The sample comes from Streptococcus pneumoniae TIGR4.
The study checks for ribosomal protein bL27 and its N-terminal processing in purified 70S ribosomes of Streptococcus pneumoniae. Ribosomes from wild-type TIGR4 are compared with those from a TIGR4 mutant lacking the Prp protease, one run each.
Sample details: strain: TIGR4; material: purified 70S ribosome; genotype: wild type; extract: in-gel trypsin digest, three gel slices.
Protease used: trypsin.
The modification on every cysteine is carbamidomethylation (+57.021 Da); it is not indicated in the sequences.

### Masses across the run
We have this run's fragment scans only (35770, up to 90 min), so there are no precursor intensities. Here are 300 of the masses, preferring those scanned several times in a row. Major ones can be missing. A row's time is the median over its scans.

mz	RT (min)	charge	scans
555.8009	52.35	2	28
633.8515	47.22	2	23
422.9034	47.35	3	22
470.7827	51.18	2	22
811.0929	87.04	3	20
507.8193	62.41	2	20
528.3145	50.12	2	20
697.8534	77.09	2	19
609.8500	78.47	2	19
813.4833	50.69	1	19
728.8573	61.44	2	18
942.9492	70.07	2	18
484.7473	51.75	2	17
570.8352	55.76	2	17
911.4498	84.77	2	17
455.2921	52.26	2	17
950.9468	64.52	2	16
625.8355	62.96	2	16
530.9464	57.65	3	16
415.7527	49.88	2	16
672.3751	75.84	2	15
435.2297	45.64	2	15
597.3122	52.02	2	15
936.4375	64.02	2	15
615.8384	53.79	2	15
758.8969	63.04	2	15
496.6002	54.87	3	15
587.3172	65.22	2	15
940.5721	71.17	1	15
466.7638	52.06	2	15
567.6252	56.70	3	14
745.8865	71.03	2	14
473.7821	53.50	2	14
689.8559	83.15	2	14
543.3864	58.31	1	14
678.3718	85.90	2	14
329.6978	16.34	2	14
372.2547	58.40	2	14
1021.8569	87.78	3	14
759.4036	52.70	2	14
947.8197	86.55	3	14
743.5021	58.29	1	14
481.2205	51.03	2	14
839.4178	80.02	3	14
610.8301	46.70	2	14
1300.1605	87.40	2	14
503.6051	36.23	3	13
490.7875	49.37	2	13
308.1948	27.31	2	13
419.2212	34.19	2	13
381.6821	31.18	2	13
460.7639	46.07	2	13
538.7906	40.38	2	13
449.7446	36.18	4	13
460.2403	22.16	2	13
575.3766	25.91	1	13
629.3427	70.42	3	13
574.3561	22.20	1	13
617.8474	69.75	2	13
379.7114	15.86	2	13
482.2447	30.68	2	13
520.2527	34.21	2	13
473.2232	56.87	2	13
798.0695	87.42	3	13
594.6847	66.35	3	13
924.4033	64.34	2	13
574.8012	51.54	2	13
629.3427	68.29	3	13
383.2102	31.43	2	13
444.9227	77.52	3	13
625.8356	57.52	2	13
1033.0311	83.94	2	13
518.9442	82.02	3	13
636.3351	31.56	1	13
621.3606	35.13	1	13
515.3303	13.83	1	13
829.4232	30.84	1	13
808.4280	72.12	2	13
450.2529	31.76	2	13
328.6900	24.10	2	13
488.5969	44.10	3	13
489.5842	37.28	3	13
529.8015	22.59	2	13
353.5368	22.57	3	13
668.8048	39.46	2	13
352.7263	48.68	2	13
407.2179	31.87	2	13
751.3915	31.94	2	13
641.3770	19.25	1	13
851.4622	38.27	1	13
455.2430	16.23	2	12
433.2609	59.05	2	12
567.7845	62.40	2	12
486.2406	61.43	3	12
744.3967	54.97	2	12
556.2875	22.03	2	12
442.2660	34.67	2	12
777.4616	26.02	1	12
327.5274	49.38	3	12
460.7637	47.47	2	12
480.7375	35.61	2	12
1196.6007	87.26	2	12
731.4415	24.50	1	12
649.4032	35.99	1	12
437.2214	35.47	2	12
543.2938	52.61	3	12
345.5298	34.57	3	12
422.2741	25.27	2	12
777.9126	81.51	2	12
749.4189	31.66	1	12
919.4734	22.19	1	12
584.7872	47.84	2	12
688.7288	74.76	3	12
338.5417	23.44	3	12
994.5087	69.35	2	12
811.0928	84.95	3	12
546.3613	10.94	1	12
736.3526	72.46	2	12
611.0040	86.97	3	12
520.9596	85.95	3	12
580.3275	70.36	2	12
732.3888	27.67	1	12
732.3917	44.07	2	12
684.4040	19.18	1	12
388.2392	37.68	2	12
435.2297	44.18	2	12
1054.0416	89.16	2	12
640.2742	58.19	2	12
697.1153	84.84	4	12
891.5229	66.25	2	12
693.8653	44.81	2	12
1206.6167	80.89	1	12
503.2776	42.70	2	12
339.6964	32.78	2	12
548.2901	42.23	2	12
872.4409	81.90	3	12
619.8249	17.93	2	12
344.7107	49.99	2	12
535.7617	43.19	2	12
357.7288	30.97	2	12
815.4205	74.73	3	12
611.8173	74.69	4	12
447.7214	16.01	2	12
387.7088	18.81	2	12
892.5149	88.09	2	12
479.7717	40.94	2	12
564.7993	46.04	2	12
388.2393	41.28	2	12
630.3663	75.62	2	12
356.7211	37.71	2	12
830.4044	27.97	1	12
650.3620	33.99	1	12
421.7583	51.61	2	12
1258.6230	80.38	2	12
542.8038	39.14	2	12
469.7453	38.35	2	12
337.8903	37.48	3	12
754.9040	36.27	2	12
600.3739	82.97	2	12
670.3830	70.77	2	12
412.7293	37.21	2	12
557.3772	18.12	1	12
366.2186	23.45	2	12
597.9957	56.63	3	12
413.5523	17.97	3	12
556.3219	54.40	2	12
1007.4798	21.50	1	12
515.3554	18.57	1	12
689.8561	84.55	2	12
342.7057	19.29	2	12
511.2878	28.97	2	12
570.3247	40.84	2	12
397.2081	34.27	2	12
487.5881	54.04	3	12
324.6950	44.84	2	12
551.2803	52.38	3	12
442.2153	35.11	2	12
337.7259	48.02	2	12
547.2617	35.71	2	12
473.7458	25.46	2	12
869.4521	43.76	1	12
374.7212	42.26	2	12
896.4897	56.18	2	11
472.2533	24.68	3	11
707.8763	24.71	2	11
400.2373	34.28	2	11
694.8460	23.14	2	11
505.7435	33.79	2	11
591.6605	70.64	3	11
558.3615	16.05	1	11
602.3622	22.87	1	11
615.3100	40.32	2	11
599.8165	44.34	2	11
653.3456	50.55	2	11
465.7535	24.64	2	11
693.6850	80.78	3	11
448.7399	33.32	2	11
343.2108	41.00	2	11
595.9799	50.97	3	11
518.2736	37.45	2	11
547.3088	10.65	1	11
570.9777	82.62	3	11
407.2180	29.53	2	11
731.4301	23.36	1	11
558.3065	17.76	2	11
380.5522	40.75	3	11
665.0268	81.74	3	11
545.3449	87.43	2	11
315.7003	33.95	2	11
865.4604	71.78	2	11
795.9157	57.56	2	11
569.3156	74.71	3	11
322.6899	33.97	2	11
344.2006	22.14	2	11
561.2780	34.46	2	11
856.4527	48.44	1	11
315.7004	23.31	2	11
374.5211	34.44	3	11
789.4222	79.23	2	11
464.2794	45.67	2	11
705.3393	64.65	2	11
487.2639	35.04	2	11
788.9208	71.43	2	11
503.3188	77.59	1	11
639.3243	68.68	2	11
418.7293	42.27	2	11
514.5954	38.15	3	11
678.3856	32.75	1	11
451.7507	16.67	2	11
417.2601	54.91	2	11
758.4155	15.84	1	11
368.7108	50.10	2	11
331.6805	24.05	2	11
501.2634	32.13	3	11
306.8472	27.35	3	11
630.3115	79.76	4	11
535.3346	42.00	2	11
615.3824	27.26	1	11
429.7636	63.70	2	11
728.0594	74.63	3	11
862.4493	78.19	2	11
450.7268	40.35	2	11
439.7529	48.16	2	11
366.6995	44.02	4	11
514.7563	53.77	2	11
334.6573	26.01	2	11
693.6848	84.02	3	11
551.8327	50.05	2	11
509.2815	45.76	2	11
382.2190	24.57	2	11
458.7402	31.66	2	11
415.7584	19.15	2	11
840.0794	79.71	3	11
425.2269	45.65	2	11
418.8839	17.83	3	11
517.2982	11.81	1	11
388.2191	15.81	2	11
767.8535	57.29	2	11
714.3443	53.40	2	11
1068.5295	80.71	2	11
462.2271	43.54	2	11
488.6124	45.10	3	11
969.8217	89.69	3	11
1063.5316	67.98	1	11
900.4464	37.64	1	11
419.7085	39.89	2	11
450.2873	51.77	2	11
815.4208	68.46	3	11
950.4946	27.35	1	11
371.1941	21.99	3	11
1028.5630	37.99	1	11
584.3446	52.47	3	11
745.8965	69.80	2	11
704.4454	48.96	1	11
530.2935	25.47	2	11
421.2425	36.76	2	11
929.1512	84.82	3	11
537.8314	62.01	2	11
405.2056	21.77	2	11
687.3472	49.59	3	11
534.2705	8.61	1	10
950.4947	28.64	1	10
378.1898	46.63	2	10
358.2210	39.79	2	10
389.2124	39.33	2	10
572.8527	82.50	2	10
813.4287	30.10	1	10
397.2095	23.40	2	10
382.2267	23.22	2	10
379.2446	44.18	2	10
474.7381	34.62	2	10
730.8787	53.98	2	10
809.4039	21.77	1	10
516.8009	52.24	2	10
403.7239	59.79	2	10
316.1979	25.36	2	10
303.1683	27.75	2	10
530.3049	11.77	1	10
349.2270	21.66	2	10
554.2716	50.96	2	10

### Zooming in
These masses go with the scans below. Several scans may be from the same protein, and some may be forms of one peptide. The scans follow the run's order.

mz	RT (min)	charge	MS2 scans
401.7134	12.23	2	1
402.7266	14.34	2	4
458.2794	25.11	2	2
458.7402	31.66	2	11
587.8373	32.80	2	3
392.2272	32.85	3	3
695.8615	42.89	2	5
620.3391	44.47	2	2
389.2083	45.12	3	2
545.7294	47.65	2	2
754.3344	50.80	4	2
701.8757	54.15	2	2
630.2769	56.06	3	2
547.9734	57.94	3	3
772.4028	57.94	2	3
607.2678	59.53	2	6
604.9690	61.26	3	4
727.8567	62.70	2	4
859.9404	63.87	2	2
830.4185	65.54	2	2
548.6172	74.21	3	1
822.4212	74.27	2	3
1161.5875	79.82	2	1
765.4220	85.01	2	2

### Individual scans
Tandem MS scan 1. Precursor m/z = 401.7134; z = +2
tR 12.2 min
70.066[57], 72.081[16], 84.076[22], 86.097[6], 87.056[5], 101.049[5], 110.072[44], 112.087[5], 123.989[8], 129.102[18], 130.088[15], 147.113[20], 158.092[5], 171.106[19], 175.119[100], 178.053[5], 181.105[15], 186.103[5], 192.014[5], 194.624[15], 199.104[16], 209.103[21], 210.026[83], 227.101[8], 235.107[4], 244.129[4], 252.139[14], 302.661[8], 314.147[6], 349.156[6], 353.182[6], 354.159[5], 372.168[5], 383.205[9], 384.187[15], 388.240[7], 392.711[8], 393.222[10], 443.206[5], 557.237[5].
Labelled peaks:
- 110.072: imm. H
- 209.103: b2
- 147.113: y1
- 129.102: y1-18
- 72.081: imm. V
- 130.088: y1-17
- 181.105: a2
- 392.711: precursor-18(2+)
- 372.168: b3
- 354.159: b3-18
- 443.206: b4
- 87.056: imm. N
- 557.237: b5
Interpretation: HAYANVK - 0.98
Protein: Conserved domain protein (SP_1363, A0A0H2UQG8)

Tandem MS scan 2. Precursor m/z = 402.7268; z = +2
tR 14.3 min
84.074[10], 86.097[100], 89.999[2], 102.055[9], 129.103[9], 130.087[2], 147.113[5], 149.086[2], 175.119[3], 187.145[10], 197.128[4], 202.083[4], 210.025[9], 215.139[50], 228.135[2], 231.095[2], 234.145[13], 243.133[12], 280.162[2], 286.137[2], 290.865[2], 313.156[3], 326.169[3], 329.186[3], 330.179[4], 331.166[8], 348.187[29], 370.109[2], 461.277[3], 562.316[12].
Labelled peaks:
- 86.097: imm. L/I
- 215.139: a2
- 348.187: y3
- 234.145: y2
- 562.316: y5
- 243.133: b2
- 129.103: y1-18
- 102.055: imm. E
- 331.166: y3-17
- 147.113: y1
- 330.179: y3-18
- 202.083: NS internal
- 461.277: y4
- 326.169: b3-18
- 130.087: y1-17
- 228.135: IN internal
- 231.095: ET internal
Interpretation: LETINSK - 0.99
Protein: Conserved domain protein (SP_1363, A0A0H2UQG8)

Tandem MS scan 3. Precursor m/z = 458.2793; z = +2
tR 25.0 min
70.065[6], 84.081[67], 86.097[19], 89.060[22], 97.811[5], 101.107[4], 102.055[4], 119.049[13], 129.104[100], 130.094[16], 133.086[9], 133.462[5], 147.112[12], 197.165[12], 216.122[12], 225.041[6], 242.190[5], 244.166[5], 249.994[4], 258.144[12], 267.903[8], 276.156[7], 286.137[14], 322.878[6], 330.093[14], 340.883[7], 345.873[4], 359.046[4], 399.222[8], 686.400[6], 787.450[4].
Labelled peaks:
- 129.104: y1-18
- 84.081: imm. K-17
- 86.097: imm. L/I
- 147.112: y1
- 258.144: y2-18
- 276.156: y2
- 242.190: b2
- 101.107: a1
- 787.450: y7
- 102.055: imm. E
Interpretation: KIDGLIEK - 0.98
Protein: Conserved domain protein (SP_1363, A0A0H2UQG8)

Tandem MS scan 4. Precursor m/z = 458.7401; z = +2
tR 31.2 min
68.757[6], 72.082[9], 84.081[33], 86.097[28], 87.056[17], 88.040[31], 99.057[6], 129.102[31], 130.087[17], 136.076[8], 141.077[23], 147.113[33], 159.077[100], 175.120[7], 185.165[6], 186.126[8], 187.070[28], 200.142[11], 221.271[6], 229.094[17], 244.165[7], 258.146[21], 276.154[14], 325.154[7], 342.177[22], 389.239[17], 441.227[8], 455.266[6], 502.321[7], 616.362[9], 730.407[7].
Labelled peaks:
- 159.077: a2
- 84.081: imm. K-17
- 147.113: y1
- 129.102: y1-18
- 88.040: a1
- 86.097: imm. L/I
- 187.070: b2
- 342.177: NNL internal
- 258.146: y2-18
- 389.239: y3
- 130.087: y1-17
- 87.056: imm. N
- 229.094: NN internal
- 276.154: y2
- 616.362: y5
- 730.407: y6
- 502.321: y4
Interpretation: DANNLLEK - 0.99
Protein: Conserved domain protein (SP_1363, A0A0H2UQG8)

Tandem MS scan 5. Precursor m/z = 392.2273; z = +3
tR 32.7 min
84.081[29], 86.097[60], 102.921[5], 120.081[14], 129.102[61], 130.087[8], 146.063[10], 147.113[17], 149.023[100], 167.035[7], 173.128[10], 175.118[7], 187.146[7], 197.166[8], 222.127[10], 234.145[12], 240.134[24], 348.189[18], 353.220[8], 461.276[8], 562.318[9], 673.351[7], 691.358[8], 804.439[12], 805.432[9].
Against scan 2, this peptide measures about 370.22 Da heavier. Recurring here: that scan's y1, y2, y3, y4 and y5.
Labelled peaks:
- 129.102: y1-18
- 86.097: imm. L/I
- 84.081: imm. K-17
- 348.189: y3
- 147.113: y1
- 234.145: y2
- 804.439: y7
- 562.318: y5
- 691.358: y6
- 130.087: y1-17
- 461.276: y4
- 353.220: b3-18
- 673.351: y6-18
Interpretation: IEKLETINSK - 0.99
Protein: Conserved domain protein (SP_1363, A0A0H2UQG8)

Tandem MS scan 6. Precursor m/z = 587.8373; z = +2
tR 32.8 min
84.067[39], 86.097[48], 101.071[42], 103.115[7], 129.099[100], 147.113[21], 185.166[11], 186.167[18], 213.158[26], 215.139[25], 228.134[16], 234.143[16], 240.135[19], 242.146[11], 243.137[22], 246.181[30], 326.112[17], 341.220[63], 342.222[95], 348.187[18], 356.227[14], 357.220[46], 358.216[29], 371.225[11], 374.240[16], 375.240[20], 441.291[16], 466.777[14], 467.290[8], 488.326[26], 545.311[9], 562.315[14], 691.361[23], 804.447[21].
Same neutral mass as scan 5, at another charge and at about the same time. Shared peaks include that scan's y1, y2, y3, y5, y6 and y7.
Labelled peaks:
- 86.097: imm. L/I
- 215.139: a2
- 691.361: y6
- 243.137: b2
- 804.447: y7
- 147.113: y1
- 348.187: y3
- 234.143: y2
- 466.777: y8(2+)
- 562.315: y5
- 371.225: b3
- 467.290: b4-17
Interpretation: IEKLETINSK - 0.99
Protein: Conserved domain protein (SP_1363, A0A0H2UQG8)

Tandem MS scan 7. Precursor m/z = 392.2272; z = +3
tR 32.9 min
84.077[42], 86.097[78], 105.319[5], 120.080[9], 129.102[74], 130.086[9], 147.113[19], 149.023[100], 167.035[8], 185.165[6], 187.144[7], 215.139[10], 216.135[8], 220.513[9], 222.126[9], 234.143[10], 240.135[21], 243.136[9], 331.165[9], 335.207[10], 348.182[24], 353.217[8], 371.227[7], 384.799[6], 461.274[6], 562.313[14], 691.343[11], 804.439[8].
Same neutral mass as scan 6, at another charge and at about the same time. The peaks in common include that scan's b2, b3, y1, y2, y3, y5 and y7.
Labelled peaks:
- 86.097: imm. L/I
- 129.102: y1-18
- 348.182: y3
- 147.113: y1
- 562.313: y5
- 215.139: a2
- 234.143: y2
- 331.165: y3-17
- 243.136: b2
- 130.086: y1-17
- 804.439: y7
- 353.217: b3-18
- 216.135: y2-18
- 371.227: b3
- 461.274: y4
Interpretation: IEKLETINSK - 0.99
Protein: Conserved domain protein (SP_1363, A0A0H2UQG8)

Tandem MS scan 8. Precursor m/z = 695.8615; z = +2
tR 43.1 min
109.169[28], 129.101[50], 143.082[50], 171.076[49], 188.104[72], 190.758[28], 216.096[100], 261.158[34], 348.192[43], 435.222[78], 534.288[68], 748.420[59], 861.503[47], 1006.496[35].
Labelled peaks:
- 216.096: b2
- 435.222: y4
- 188.104: a2
- 534.288: y5
- 748.420: y7
- 129.101: y1-18
- 861.503: y8
- 348.192: y3
- 261.158: y2
Interpretation: NTGQELTIVSSNK - 0.99
Protein: Conserved domain protein (SP_1363, A0A0H2UQG8)

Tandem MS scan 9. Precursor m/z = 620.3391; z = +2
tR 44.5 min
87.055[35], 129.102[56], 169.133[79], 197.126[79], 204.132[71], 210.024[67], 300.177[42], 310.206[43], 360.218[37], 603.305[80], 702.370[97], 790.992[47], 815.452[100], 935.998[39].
Labelled peaks:
- 815.452: y9
- 702.370: y8
- 603.305: y7
- 169.133: PV-28 internal
- 197.126: PV internal
- 204.132: y2
- 129.102: y1-18
- 360.218: y4
- 87.055: a1
Interpretation: NNPVLVGDAGVGK - 0.90
Protein: ATP-dependent Clp protease, ATP-binding subunit (SP_2194, A0A0H2USJ7)

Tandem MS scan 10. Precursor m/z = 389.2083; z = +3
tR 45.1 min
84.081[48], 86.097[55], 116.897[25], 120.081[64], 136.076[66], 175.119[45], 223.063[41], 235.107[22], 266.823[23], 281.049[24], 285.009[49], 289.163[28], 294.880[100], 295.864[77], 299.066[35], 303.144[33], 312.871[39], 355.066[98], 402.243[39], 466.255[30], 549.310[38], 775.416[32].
Labelled peaks:
- 136.076: imm. Y
- 120.081: imm. F
- 86.097: imm. L/I
- 175.119: y1
- 402.243: y3
- 549.310: y4
- 775.416: y6
- 466.255: y7(2+)
- 289.163: y2
- 235.107: b2
Interpretation: AYRPEFINR - 0.99
Protein: ATP-dependent Clp protease, ATP-binding subunit (SP_2194, A0A0H2USJ7)

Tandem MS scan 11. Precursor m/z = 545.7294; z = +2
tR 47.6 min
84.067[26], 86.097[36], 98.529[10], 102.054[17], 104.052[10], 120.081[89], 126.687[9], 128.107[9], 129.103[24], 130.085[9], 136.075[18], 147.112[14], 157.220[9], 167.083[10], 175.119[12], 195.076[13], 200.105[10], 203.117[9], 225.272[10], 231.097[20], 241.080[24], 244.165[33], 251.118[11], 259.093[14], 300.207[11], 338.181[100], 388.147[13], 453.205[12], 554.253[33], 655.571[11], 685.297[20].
Labelled peaks:
- 338.181: y2
- 120.081: imm. F
- 554.253: y4
- 241.080: b2-18
- 231.097: a2
- 685.297: y5
- 136.075: imm. Y
- 102.054: a1
- 259.093: b2
- 388.147: b3-18
- 175.119: y1
- 453.205: y3
- 104.052: imm. M
Interpretation: EEFMTDYR - 0.99
Protein: Autolysin (lytA, P06653)

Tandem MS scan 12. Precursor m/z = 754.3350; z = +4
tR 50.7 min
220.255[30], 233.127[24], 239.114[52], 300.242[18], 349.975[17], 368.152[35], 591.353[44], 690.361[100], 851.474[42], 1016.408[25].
Labelled peaks:
- 239.114: b2
- 591.353: y5
- 851.474: y7
- 368.152: b3
- 1016.408: b17-17(2+)
Interpretation: THEYCTNNQPNNHSDHVDPYPYLAK - 0.60
Protein: Autolysin (lytA, P06653), if the peptide is right

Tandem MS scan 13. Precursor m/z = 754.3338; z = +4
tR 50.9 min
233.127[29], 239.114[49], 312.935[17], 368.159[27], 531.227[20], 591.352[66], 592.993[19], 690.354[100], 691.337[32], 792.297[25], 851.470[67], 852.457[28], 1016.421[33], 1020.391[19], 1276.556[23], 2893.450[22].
Labelled peaks:
- 851.470: y7
- 591.352: y5
- 239.114: b2
- 1016.421: b17-17(2+)
- 368.159: b3
- 792.297: b6
- 531.227: b4
- 1020.391: b8
Interpretation: THEYCTNNQPNNHSDHVDPYPYLAK - 0.90
Protein: Autolysin (lytA, P06653)

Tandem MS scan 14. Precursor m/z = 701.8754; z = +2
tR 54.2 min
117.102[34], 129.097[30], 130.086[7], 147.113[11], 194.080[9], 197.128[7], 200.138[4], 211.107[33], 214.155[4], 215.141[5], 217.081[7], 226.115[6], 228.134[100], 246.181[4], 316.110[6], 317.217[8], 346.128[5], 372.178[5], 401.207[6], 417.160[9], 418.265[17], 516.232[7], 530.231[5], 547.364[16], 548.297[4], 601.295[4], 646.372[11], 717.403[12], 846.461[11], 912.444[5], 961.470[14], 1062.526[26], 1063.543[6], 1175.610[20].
Labelled peaks:
- 228.134: b2
- 211.107: b2-17
- 1062.526: y10
- 1175.610: y11
- 418.265: y4
- 961.470: y9
- 717.403: y7
- 846.461: y8
- 646.372: y6
- 147.113: y1
- 417.160: TDEA internal
- 317.217: y3
- 217.081: TD internal
- 130.086: y1-17
- 316.110: DEA internal
- 200.138: a2
- 246.181: y2
Interpretation: VQITDEAVETAVK - 0.99
Protein: ATP-dependent Clp protease, ATP-binding subunit (SP_2194, A0A0H2USJ7)

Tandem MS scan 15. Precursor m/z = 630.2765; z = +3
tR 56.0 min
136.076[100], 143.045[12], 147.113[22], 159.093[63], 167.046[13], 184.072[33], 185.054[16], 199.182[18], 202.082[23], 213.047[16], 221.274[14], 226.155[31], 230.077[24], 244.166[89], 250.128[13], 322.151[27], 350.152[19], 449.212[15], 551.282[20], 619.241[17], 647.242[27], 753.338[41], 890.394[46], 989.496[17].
Labelled peaks:
- 136.076: imm. Y
- 244.166: y2
- 159.093: imm. W
- 890.394: y8
- 753.338: y7
- 226.155: y2-18
- 230.077: b2
- 202.082: a2
- 147.113: y1
- 551.282: y5
- 350.152: YW internal
- 213.047: b2-17
Interpretation: NDTGYWYVHSDGSYPK - 0.90
Protein: Autolysin (lytA, P06653)

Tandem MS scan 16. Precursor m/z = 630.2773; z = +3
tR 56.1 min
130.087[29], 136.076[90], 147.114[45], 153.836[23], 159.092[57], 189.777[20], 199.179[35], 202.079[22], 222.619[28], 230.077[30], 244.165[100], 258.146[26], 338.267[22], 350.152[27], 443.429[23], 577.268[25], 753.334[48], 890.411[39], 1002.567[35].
The same precursor as scan 15 and at about the same time. Recurring here: that scan's b2, y1, y2, y7 and y8.
Labelled peaks:
- 244.165: y2
- 136.076: imm. Y
- 159.092: imm. W
- 753.334: y7
- 147.114: y1
- 890.411: y8
- 230.077: b2
- 130.087: y1-17
- 350.152: YW internal
- 202.079: a2
Interpretation: NDTGYWYVHSDGSYPK - 0.90
Protein: Autolysin (lytA, P06653)

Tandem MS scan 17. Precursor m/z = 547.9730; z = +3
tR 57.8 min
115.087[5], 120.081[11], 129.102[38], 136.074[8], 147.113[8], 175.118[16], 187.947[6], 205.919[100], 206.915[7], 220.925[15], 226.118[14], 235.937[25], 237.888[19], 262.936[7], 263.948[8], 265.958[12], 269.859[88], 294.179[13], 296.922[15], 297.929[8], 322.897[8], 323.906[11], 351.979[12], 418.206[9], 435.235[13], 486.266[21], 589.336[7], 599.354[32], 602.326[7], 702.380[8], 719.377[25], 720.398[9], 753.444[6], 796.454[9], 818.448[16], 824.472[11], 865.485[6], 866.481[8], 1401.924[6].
Labelled peaks:
- 599.354: b5
- 719.377: y6
- 486.266: b4
- 175.118: y1
- 818.448: y7
- 435.235: y3
- 824.472: b7
- 418.206: y3-17
- 136.074: imm. Y
Interpretation: LRTDLPQVGVQPYR - 0.90
Protein: Autolysin (lytA, P06653)

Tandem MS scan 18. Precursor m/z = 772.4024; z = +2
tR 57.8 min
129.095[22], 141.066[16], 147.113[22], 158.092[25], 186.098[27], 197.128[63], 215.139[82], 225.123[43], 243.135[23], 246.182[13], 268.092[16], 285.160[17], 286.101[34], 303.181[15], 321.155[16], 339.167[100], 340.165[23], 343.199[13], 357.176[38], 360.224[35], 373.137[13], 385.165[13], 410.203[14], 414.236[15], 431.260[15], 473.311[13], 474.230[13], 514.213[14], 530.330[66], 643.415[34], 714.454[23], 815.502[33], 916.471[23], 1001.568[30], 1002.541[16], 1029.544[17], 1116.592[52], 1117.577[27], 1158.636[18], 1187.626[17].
Labelled peaks:
- 339.167: b3-18
- 215.139: a2
- 530.330: y5
- 1116.592: y11
- 225.123: b2-18
- 357.176: b3
- 360.224: y3
- 643.415: y6
- 815.502: y8
- 1001.568: y10
- 243.135: b2
- 714.454: y7
- 147.113: y1
- 1187.626: y12
- 410.203: b4-18
- 246.182: y2
- 373.137: AN(deam)GE internal
- 343.199: y3-17
- 473.311: y4
Interpretation: ELNAN(deam)GETALGLNVK - 0.98
Protein: Conserved domain protein (SP_1363, A0A0H2UQG8)

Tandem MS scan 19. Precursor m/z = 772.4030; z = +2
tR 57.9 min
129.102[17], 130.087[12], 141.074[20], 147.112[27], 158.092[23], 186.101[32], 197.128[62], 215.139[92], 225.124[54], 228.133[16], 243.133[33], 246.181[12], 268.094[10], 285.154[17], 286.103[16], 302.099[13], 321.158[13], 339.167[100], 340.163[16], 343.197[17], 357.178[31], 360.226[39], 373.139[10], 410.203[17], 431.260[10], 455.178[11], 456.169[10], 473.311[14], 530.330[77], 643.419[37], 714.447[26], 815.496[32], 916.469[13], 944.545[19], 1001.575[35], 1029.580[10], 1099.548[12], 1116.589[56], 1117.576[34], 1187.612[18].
Same precursor as scan 18 and at about the same time. Recurring here: that scan's y4, y5, y6, y7, y8, y10, y11 and y12.
Labelled peaks:
- 339.167: b3-18
- 215.139: a2
- 530.330: y5
- 1116.589: y11
- 225.124: b2-18
- 360.226: y3
- 643.419: y6
- 1001.575: y10
- 243.133: b2
- 815.496: y8
- 357.178: b3
- 147.112: y1
- 714.447: y7
- 944.545: y9
- 1187.612: y12
- 129.102: y1-18
- 410.203: b4-18
- 285.154: GLN internal
- 343.197: y3-17
- 228.133: LN internal
- 473.311: y4
- 302.099: N(deam)GE internal
- 246.181: y2
- 1099.548: y11-17
- 130.087: y1-17
Interpretation: ELNAN(deam)GETALGLNVK - 0.99
Protein: Conserved domain protein (SP_1363, A0A0H2UQG8)

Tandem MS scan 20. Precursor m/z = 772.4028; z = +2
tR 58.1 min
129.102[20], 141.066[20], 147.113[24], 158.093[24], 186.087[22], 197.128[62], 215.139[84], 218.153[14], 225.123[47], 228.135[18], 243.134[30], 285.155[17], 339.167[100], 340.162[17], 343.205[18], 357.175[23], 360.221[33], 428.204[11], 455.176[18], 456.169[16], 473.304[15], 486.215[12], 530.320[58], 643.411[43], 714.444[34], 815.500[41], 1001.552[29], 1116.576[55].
The same precursor as scan 19 and at about the same time. Recurring here: scan 19's y1, y3, y4, y5, y6, y7, y8 and y11.
Labelled peaks:
- 339.167: b3-18
- 215.139: a2
- 530.320: y5
- 1116.576: y11
- 225.123: b2-18
- 643.411: y6
- 815.500: y8
- 714.444: y7
- 360.221: y3
- 243.134: b2
- 1001.552: y10
- 158.093: NA-28 internal
- 147.113: y1
- 357.175: b3
- 186.087: NA internal
- 129.102: y1-18
- 228.135: LN internal
- 285.155: GLN internal
- 473.304: y4
- 428.204: b4
Interpretation: ELNAN(deam)GETALGLNVK - 0.90
Protein: Conserved domain protein (SP_1363, A0A0H2UQG8)

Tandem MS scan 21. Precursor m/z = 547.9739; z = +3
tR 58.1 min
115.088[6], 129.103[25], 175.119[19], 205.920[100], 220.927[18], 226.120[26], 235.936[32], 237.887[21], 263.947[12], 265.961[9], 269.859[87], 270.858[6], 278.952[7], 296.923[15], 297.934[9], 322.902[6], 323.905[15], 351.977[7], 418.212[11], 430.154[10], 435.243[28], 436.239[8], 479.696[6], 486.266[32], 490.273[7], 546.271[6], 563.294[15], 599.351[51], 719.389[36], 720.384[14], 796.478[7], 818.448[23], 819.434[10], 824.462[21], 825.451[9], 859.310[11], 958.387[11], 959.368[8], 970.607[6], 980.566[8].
The same precursor as scan 17 and at about the same time. Recurring here: that scan's b4, b5, b7, y1, y6 and y7.
Labelled peaks:
- 599.351: b5
- 719.389: y6
- 486.266: b4
- 818.448: y7
- 824.462: b7
- 175.119: y1
- 563.294: y4
- 418.212: y3-17
- 980.566: b9
- 546.271: y4-17
Interpretation: LRTDLPQVGVQPYR - 0.99
Protein: Autolysin (lytA, P06653)

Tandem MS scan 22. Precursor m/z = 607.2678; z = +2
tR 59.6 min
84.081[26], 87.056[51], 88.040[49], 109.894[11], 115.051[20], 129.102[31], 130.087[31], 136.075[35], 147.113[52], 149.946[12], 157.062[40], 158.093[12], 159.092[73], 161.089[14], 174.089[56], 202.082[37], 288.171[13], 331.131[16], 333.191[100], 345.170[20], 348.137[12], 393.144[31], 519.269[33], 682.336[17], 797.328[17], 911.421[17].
Labelled peaks:
- 333.191: y2
- 159.092: imm. W
- 174.089: a2
- 147.113: y1
- 87.056: a1
- 88.040: imm. D
- 202.082: b2
- 136.075: imm. Y
- 519.269: y3
- 129.102: y1-18
- 130.087: y1-17
- 84.081: imm. K-17
- 682.336: y4
Interpretation: NSTNDYWWK - 0.99
Protein: Conserved domain protein (SP_1363, A0A0H2UQG8)

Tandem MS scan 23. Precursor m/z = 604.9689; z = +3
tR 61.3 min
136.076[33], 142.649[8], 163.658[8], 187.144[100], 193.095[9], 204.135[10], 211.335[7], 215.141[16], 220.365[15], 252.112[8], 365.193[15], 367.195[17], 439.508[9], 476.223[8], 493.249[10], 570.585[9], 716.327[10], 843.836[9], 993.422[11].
Labelled peaks:
- 187.144: a2
- 136.076: imm. Y
- 367.195: y3
- 215.141: b2
- 365.193: LNH internal
- 993.422: y9
- 204.135: y2
- 716.327: y6
- 252.112: NH internal
Interpretation: TILNHQIGGYSDFYGK - 0.90
Protein: Conserved domain protein (SP_1363, A0A0H2UQG8)

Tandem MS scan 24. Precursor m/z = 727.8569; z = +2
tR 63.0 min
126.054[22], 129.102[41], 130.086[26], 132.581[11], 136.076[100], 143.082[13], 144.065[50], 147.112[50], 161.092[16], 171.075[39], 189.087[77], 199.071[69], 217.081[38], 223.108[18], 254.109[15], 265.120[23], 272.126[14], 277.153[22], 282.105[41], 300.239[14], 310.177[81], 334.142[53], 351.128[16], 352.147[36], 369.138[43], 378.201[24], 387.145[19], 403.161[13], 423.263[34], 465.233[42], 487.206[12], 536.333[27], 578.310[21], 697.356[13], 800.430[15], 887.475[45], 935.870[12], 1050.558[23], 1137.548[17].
Labelled peaks:
- 136.076: imm. Y
- 310.177: y2
- 189.087: a2
- 199.071: b2-18
- 334.142: TSY-18 internal
- 147.112: y1
- 887.475: y7
- 465.233: STYL internal
- 129.102: y1-18
- 217.081: b2
- 352.147: TSY internal
- 423.263: y3
- 130.086: y1-17
- 378.201: TYL internal
- 1050.558: y8
- 265.120: TY internal
- 277.153: YL internal
- 387.145: b4-18
Interpretation: DTTSYSTYLIYK - 0.99
Protein: Conserved domain protein (SP_1363, A0A0H2UQG8)

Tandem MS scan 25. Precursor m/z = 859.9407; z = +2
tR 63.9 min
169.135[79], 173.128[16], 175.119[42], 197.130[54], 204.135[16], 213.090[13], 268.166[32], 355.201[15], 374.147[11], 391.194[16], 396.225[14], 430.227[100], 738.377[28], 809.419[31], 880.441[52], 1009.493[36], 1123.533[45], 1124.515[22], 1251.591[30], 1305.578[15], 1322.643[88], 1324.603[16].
Labelled peaks:
- 1322.643: y12
- 169.135: PV-28 internal
- 197.130: PV internal
- 880.441: y8
- 1123.533: y10
- 175.119: y1
- 1009.493: y9
- 268.166: PVA internal
- 809.419: y7
- 1251.591: y11
- 738.377: y6
- 173.128: a2
- 391.194: y3
- 396.225: PVAQ internal
Interpretation: ISPVAQNEAASFITDR - 0.99
Protein: DNA topoisomerase 1 (topA, A0A0H2UQH1)

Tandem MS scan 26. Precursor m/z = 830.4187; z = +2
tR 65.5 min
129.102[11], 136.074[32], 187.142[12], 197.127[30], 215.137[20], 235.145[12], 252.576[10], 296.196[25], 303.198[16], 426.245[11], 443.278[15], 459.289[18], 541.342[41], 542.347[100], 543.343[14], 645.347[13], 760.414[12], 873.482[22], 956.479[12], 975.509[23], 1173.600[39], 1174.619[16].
Labelled peaks:
- 136.074: imm. Y
- 197.127: b2-18
- 296.196: b3-18
- 215.137: b2
- 459.289: y5
- 303.198: y3
- 645.347: y7
- 187.142: a2
- 129.102: y1-18
Interpretation: LTVYYM(ox)IDDAGVGVK - 0.90
Protein: Conserved domain protein (SP_1363, A0A0H2UQG8)

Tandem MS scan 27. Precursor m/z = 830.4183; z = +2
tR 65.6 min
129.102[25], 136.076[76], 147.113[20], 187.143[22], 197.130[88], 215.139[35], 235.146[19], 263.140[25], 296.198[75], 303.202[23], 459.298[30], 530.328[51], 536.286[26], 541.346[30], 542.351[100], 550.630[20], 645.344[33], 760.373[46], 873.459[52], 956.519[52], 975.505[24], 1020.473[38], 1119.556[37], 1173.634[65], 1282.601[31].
The same precursor as scan 26 and at about the same time. Recurring here: scan 26's b2, y3, y5 and y7.
Labelled peaks:
- 197.130: b2-18
- 136.076: imm. Y
- 296.198: b3-18
- 873.459: y9
- 530.328: y6
- 760.373: y8
- 215.139: b2
- 645.344: y7
- 459.298: y5
- 263.140: VY internal
- 129.102: y1-18
- 303.202: y3
- 187.143: a2
- 147.113: y1
- 235.146: VY-28 internal
Interpretation: LTVYYM(ox)IDDAGVGVK - 0.99
Protein: Conserved domain protein (SP_1363, A0A0H2UQG8)

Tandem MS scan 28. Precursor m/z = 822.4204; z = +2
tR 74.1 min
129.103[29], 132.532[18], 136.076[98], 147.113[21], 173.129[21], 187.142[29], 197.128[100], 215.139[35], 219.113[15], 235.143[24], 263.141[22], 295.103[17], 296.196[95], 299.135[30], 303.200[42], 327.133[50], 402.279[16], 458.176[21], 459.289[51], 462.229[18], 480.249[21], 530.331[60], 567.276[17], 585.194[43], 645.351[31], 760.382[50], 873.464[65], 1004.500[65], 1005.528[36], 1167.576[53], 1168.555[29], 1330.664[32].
Against scan 27, this peptide measures about 16.00 Da lighter. The peaks in common include scan 27's b2, y1, y3, y5, y6, y7, y8 and y9.
Labelled peaks:
- 197.128: b2-18
- 136.076: imm. Y
- 296.196: b3-18
- 873.464: y9
- 1004.500: y10
- 530.331: y6
- 1167.576: y11
- 459.289: y5
- 760.382: y8
- 327.133: YY internal
- 303.200: y3
- 215.139: b2
- 645.351: y7
- 129.103: y1-18
- 187.142: a2
- 458.176: YYM internal
- 147.113: y1
- 402.279: y4
Interpretation: LTVYYMIDDAGVGVK - 0.99
Protein: Conserved domain protein (SP_1363, A0A0H2UQG8)

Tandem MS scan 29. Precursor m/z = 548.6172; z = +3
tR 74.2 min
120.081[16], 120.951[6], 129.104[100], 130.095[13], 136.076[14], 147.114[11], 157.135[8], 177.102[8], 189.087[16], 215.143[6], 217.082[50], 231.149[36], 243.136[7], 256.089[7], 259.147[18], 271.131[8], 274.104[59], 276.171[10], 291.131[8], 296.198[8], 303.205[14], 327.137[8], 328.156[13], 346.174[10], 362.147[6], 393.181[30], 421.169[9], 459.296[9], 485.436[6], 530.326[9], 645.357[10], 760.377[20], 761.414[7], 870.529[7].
The same neutral mass as scan 28, in a different charge state and at about the same time. Shared peaks include scan 28's b2, y1, y3, y5, y6, y7 and y8.
Labelled peaks:
- 129.104: y1-18
- 760.377: y8
- 136.076: imm. Y
- 303.205: y3
- 147.114: y1
- 645.357: y7
- 530.326: y6
- 459.296: y5
- 296.198: b3-18
- 215.143: b2
Interpretation: LTVYYMIDDAGVGVK - 0.99
Protein: Conserved domain protein (SP_1363, A0A0H2UQG8)

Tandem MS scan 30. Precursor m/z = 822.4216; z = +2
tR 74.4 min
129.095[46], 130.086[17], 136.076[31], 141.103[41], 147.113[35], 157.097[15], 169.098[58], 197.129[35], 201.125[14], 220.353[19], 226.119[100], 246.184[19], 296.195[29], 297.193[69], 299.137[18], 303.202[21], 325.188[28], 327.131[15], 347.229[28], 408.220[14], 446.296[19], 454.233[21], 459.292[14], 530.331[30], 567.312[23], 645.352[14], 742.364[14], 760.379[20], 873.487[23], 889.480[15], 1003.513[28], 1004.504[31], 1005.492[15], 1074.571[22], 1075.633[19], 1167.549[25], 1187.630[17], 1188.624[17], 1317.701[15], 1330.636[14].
Same neutral mass as scan 29, in a different charge state and at about the same time. Shared peaks include that scan's y1, y3, y5, y6, y7 and y8.
Labelled peaks:
- 197.129: b2-18
- 147.113: y1
- 136.076: imm. Y
- 1004.504: y10
- 530.331: y6
- 296.195: b3-18
- 1167.549: y11
- 303.202: y3
- 760.379: y8
- 246.184: y2
- 130.086: y1-17
- 1330.636: y12
- 645.352: y7
- 459.292: y5
- 742.364: y8-18
Interpretation: LTVYYMIDDAGVGVK - 0.99
Protein: Conserved domain protein (SP_1363, A0A0H2UQG8)

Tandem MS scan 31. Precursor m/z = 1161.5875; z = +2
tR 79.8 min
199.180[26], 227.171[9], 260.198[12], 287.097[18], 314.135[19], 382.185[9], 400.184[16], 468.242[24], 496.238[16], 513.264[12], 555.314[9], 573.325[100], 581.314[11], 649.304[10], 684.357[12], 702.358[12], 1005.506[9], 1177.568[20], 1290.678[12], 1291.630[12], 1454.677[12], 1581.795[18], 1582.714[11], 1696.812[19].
Labelled peaks:
- 573.325: y5
- 199.180: a2
- 1177.568: y10
- 314.135: EPS internal
- 1581.795: y14
- 287.097: DGN internal
- 400.184: IDGN internal
- 496.238: b5-17
- 260.198: y2
- 513.264: b5
- 1290.678: y11
- 702.358: y6
- 684.357: y6-18
- 555.314: y5-18
Interpretation: LIDGNLNGAYLFNDVEPSELK as its M+1 isotope - 0.65; else LIDGNLN(deam)GAYLFNDVEPSELK - 0.20
Protein: Conserved domain protein (SP_1363, A0A0H2UQG8)

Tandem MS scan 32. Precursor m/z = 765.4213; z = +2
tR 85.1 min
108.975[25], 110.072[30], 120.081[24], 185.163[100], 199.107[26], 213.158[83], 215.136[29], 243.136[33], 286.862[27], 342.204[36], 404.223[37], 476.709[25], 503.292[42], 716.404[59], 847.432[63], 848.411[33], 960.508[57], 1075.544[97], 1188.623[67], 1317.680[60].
Labelled peaks:
- 185.163: a2
- 1075.544: y10
- 213.158: b2
- 1188.623: y11
- 847.432: y8
- 1317.680: y12
- 716.404: y7
- 960.508: y9
- 503.292: y5
- 404.223: y4
- 342.204: b3
Interpretation: VLELDLMNVVAGTR - 0.99
Protein: ATP-dependent Clp protease, ATP-binding subunit (SP_2194, A0A0H2USJ7)

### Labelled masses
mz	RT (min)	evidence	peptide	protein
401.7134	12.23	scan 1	HAYANVK	Conserved domain protein (A0A0H2UQG8)
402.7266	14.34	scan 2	LETINSK	Conserved domain protein (A0A0H2UQG8)
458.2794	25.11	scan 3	KIDGLIEK	Conserved domain protein (A0A0H2UQG8)
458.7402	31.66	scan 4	DANNLLEK	Conserved domain protein (A0A0H2UQG8)
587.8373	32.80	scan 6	IEKLETINSK	Conserved domain protein (A0A0H2UQG8)
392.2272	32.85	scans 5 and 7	IEKLETINSK	Conserved domain protein (A0A0H2UQG8)
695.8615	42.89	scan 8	NTGQELTIVSSNK	Conserved domain protein (A0A0H2UQG8)
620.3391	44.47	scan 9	NNPVLVGDAGVGK	ATP-dependent Clp protease, ATP-binding subunit (A0A0H2USJ7)
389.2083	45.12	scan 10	AYRPEFINR	ATP-dependent Clp protease, ATP-binding subunit (A0A0H2USJ7)
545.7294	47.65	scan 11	EEFMTDYR	lytA
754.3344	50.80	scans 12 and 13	THEYCTNNQPNNHSDHVDPYPYLAK	lytA
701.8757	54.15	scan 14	VQITDEAVETAVK	ATP-dependent Clp protease, ATP-binding subunit (A0A0H2USJ7)
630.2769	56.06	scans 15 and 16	NDTGYWYVHSDGSYPK	lytA
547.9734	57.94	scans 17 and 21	LRTDLPQVGVQPYR	lytA
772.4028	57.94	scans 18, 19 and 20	ELNAN(deam)GETALGLNVK	Conserved domain protein (A0A0H2UQG8)
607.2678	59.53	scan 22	NSTNDYWWK	Conserved domain protein (A0A0H2UQG8)
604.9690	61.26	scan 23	TILNHQIGGYSDFYGK	Conserved domain protein (A0A0H2UQG8)
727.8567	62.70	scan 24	DTTSYSTYLIYK	Conserved domain protein (A0A0H2UQG8)
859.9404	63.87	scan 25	ISPVAQNEAASFITDR	topA
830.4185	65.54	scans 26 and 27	LTVYYM(ox)IDDAGVGVK	Conserved domain protein (A0A0H2UQG8)
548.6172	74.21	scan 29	LTVYYMIDDAGVGVK	Conserved domain protein (A0A0H2UQG8)
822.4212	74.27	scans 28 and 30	LTVYYMIDDAGVGVK	Conserved domain protein (A0A0H2UQG8)
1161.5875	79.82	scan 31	LIDGNLNGAYLFNDVEPSELK as its M+1 isotope (uncertain)	Conserved domain protein (A0A0H2UQG8)
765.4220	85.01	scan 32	VLELDLMNVVAGTR	ATP-dependent Clp protease, ATP-binding subunit (A0A0H2USJ7)

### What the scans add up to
- Scans 1, 2, 3, 4, 5, 6, 7, 8, 18, 19, 20, 22, 23, 24, 26, 27, 28, 29, 30 and 31: 12 peptides of Conserved domain protein (SP_1363, A0A0H2UQG8). These scans cover residues 49-60, 70-106, 121-129, 131-145, 152-167, 170-201 and 263-275 of its 344 residues.
- Scans 9, 10, 14 and 32: 4 peptides of ATP-dependent Clp protease, ATP-binding subunit (SP_2194, A0A0H2USJ7). These scans cover residues 228-240, 265-278, 391-403 and 700-708 of its 810 residues.
- Scans 11, 13, 15, 16, 17 and 21: 4 peptides of Autolysin (lytA, P06653). These scans cover residues 8-21, 96-103, 132-156 and 181-196 of its 318 residues. Scan 12 may belong here too.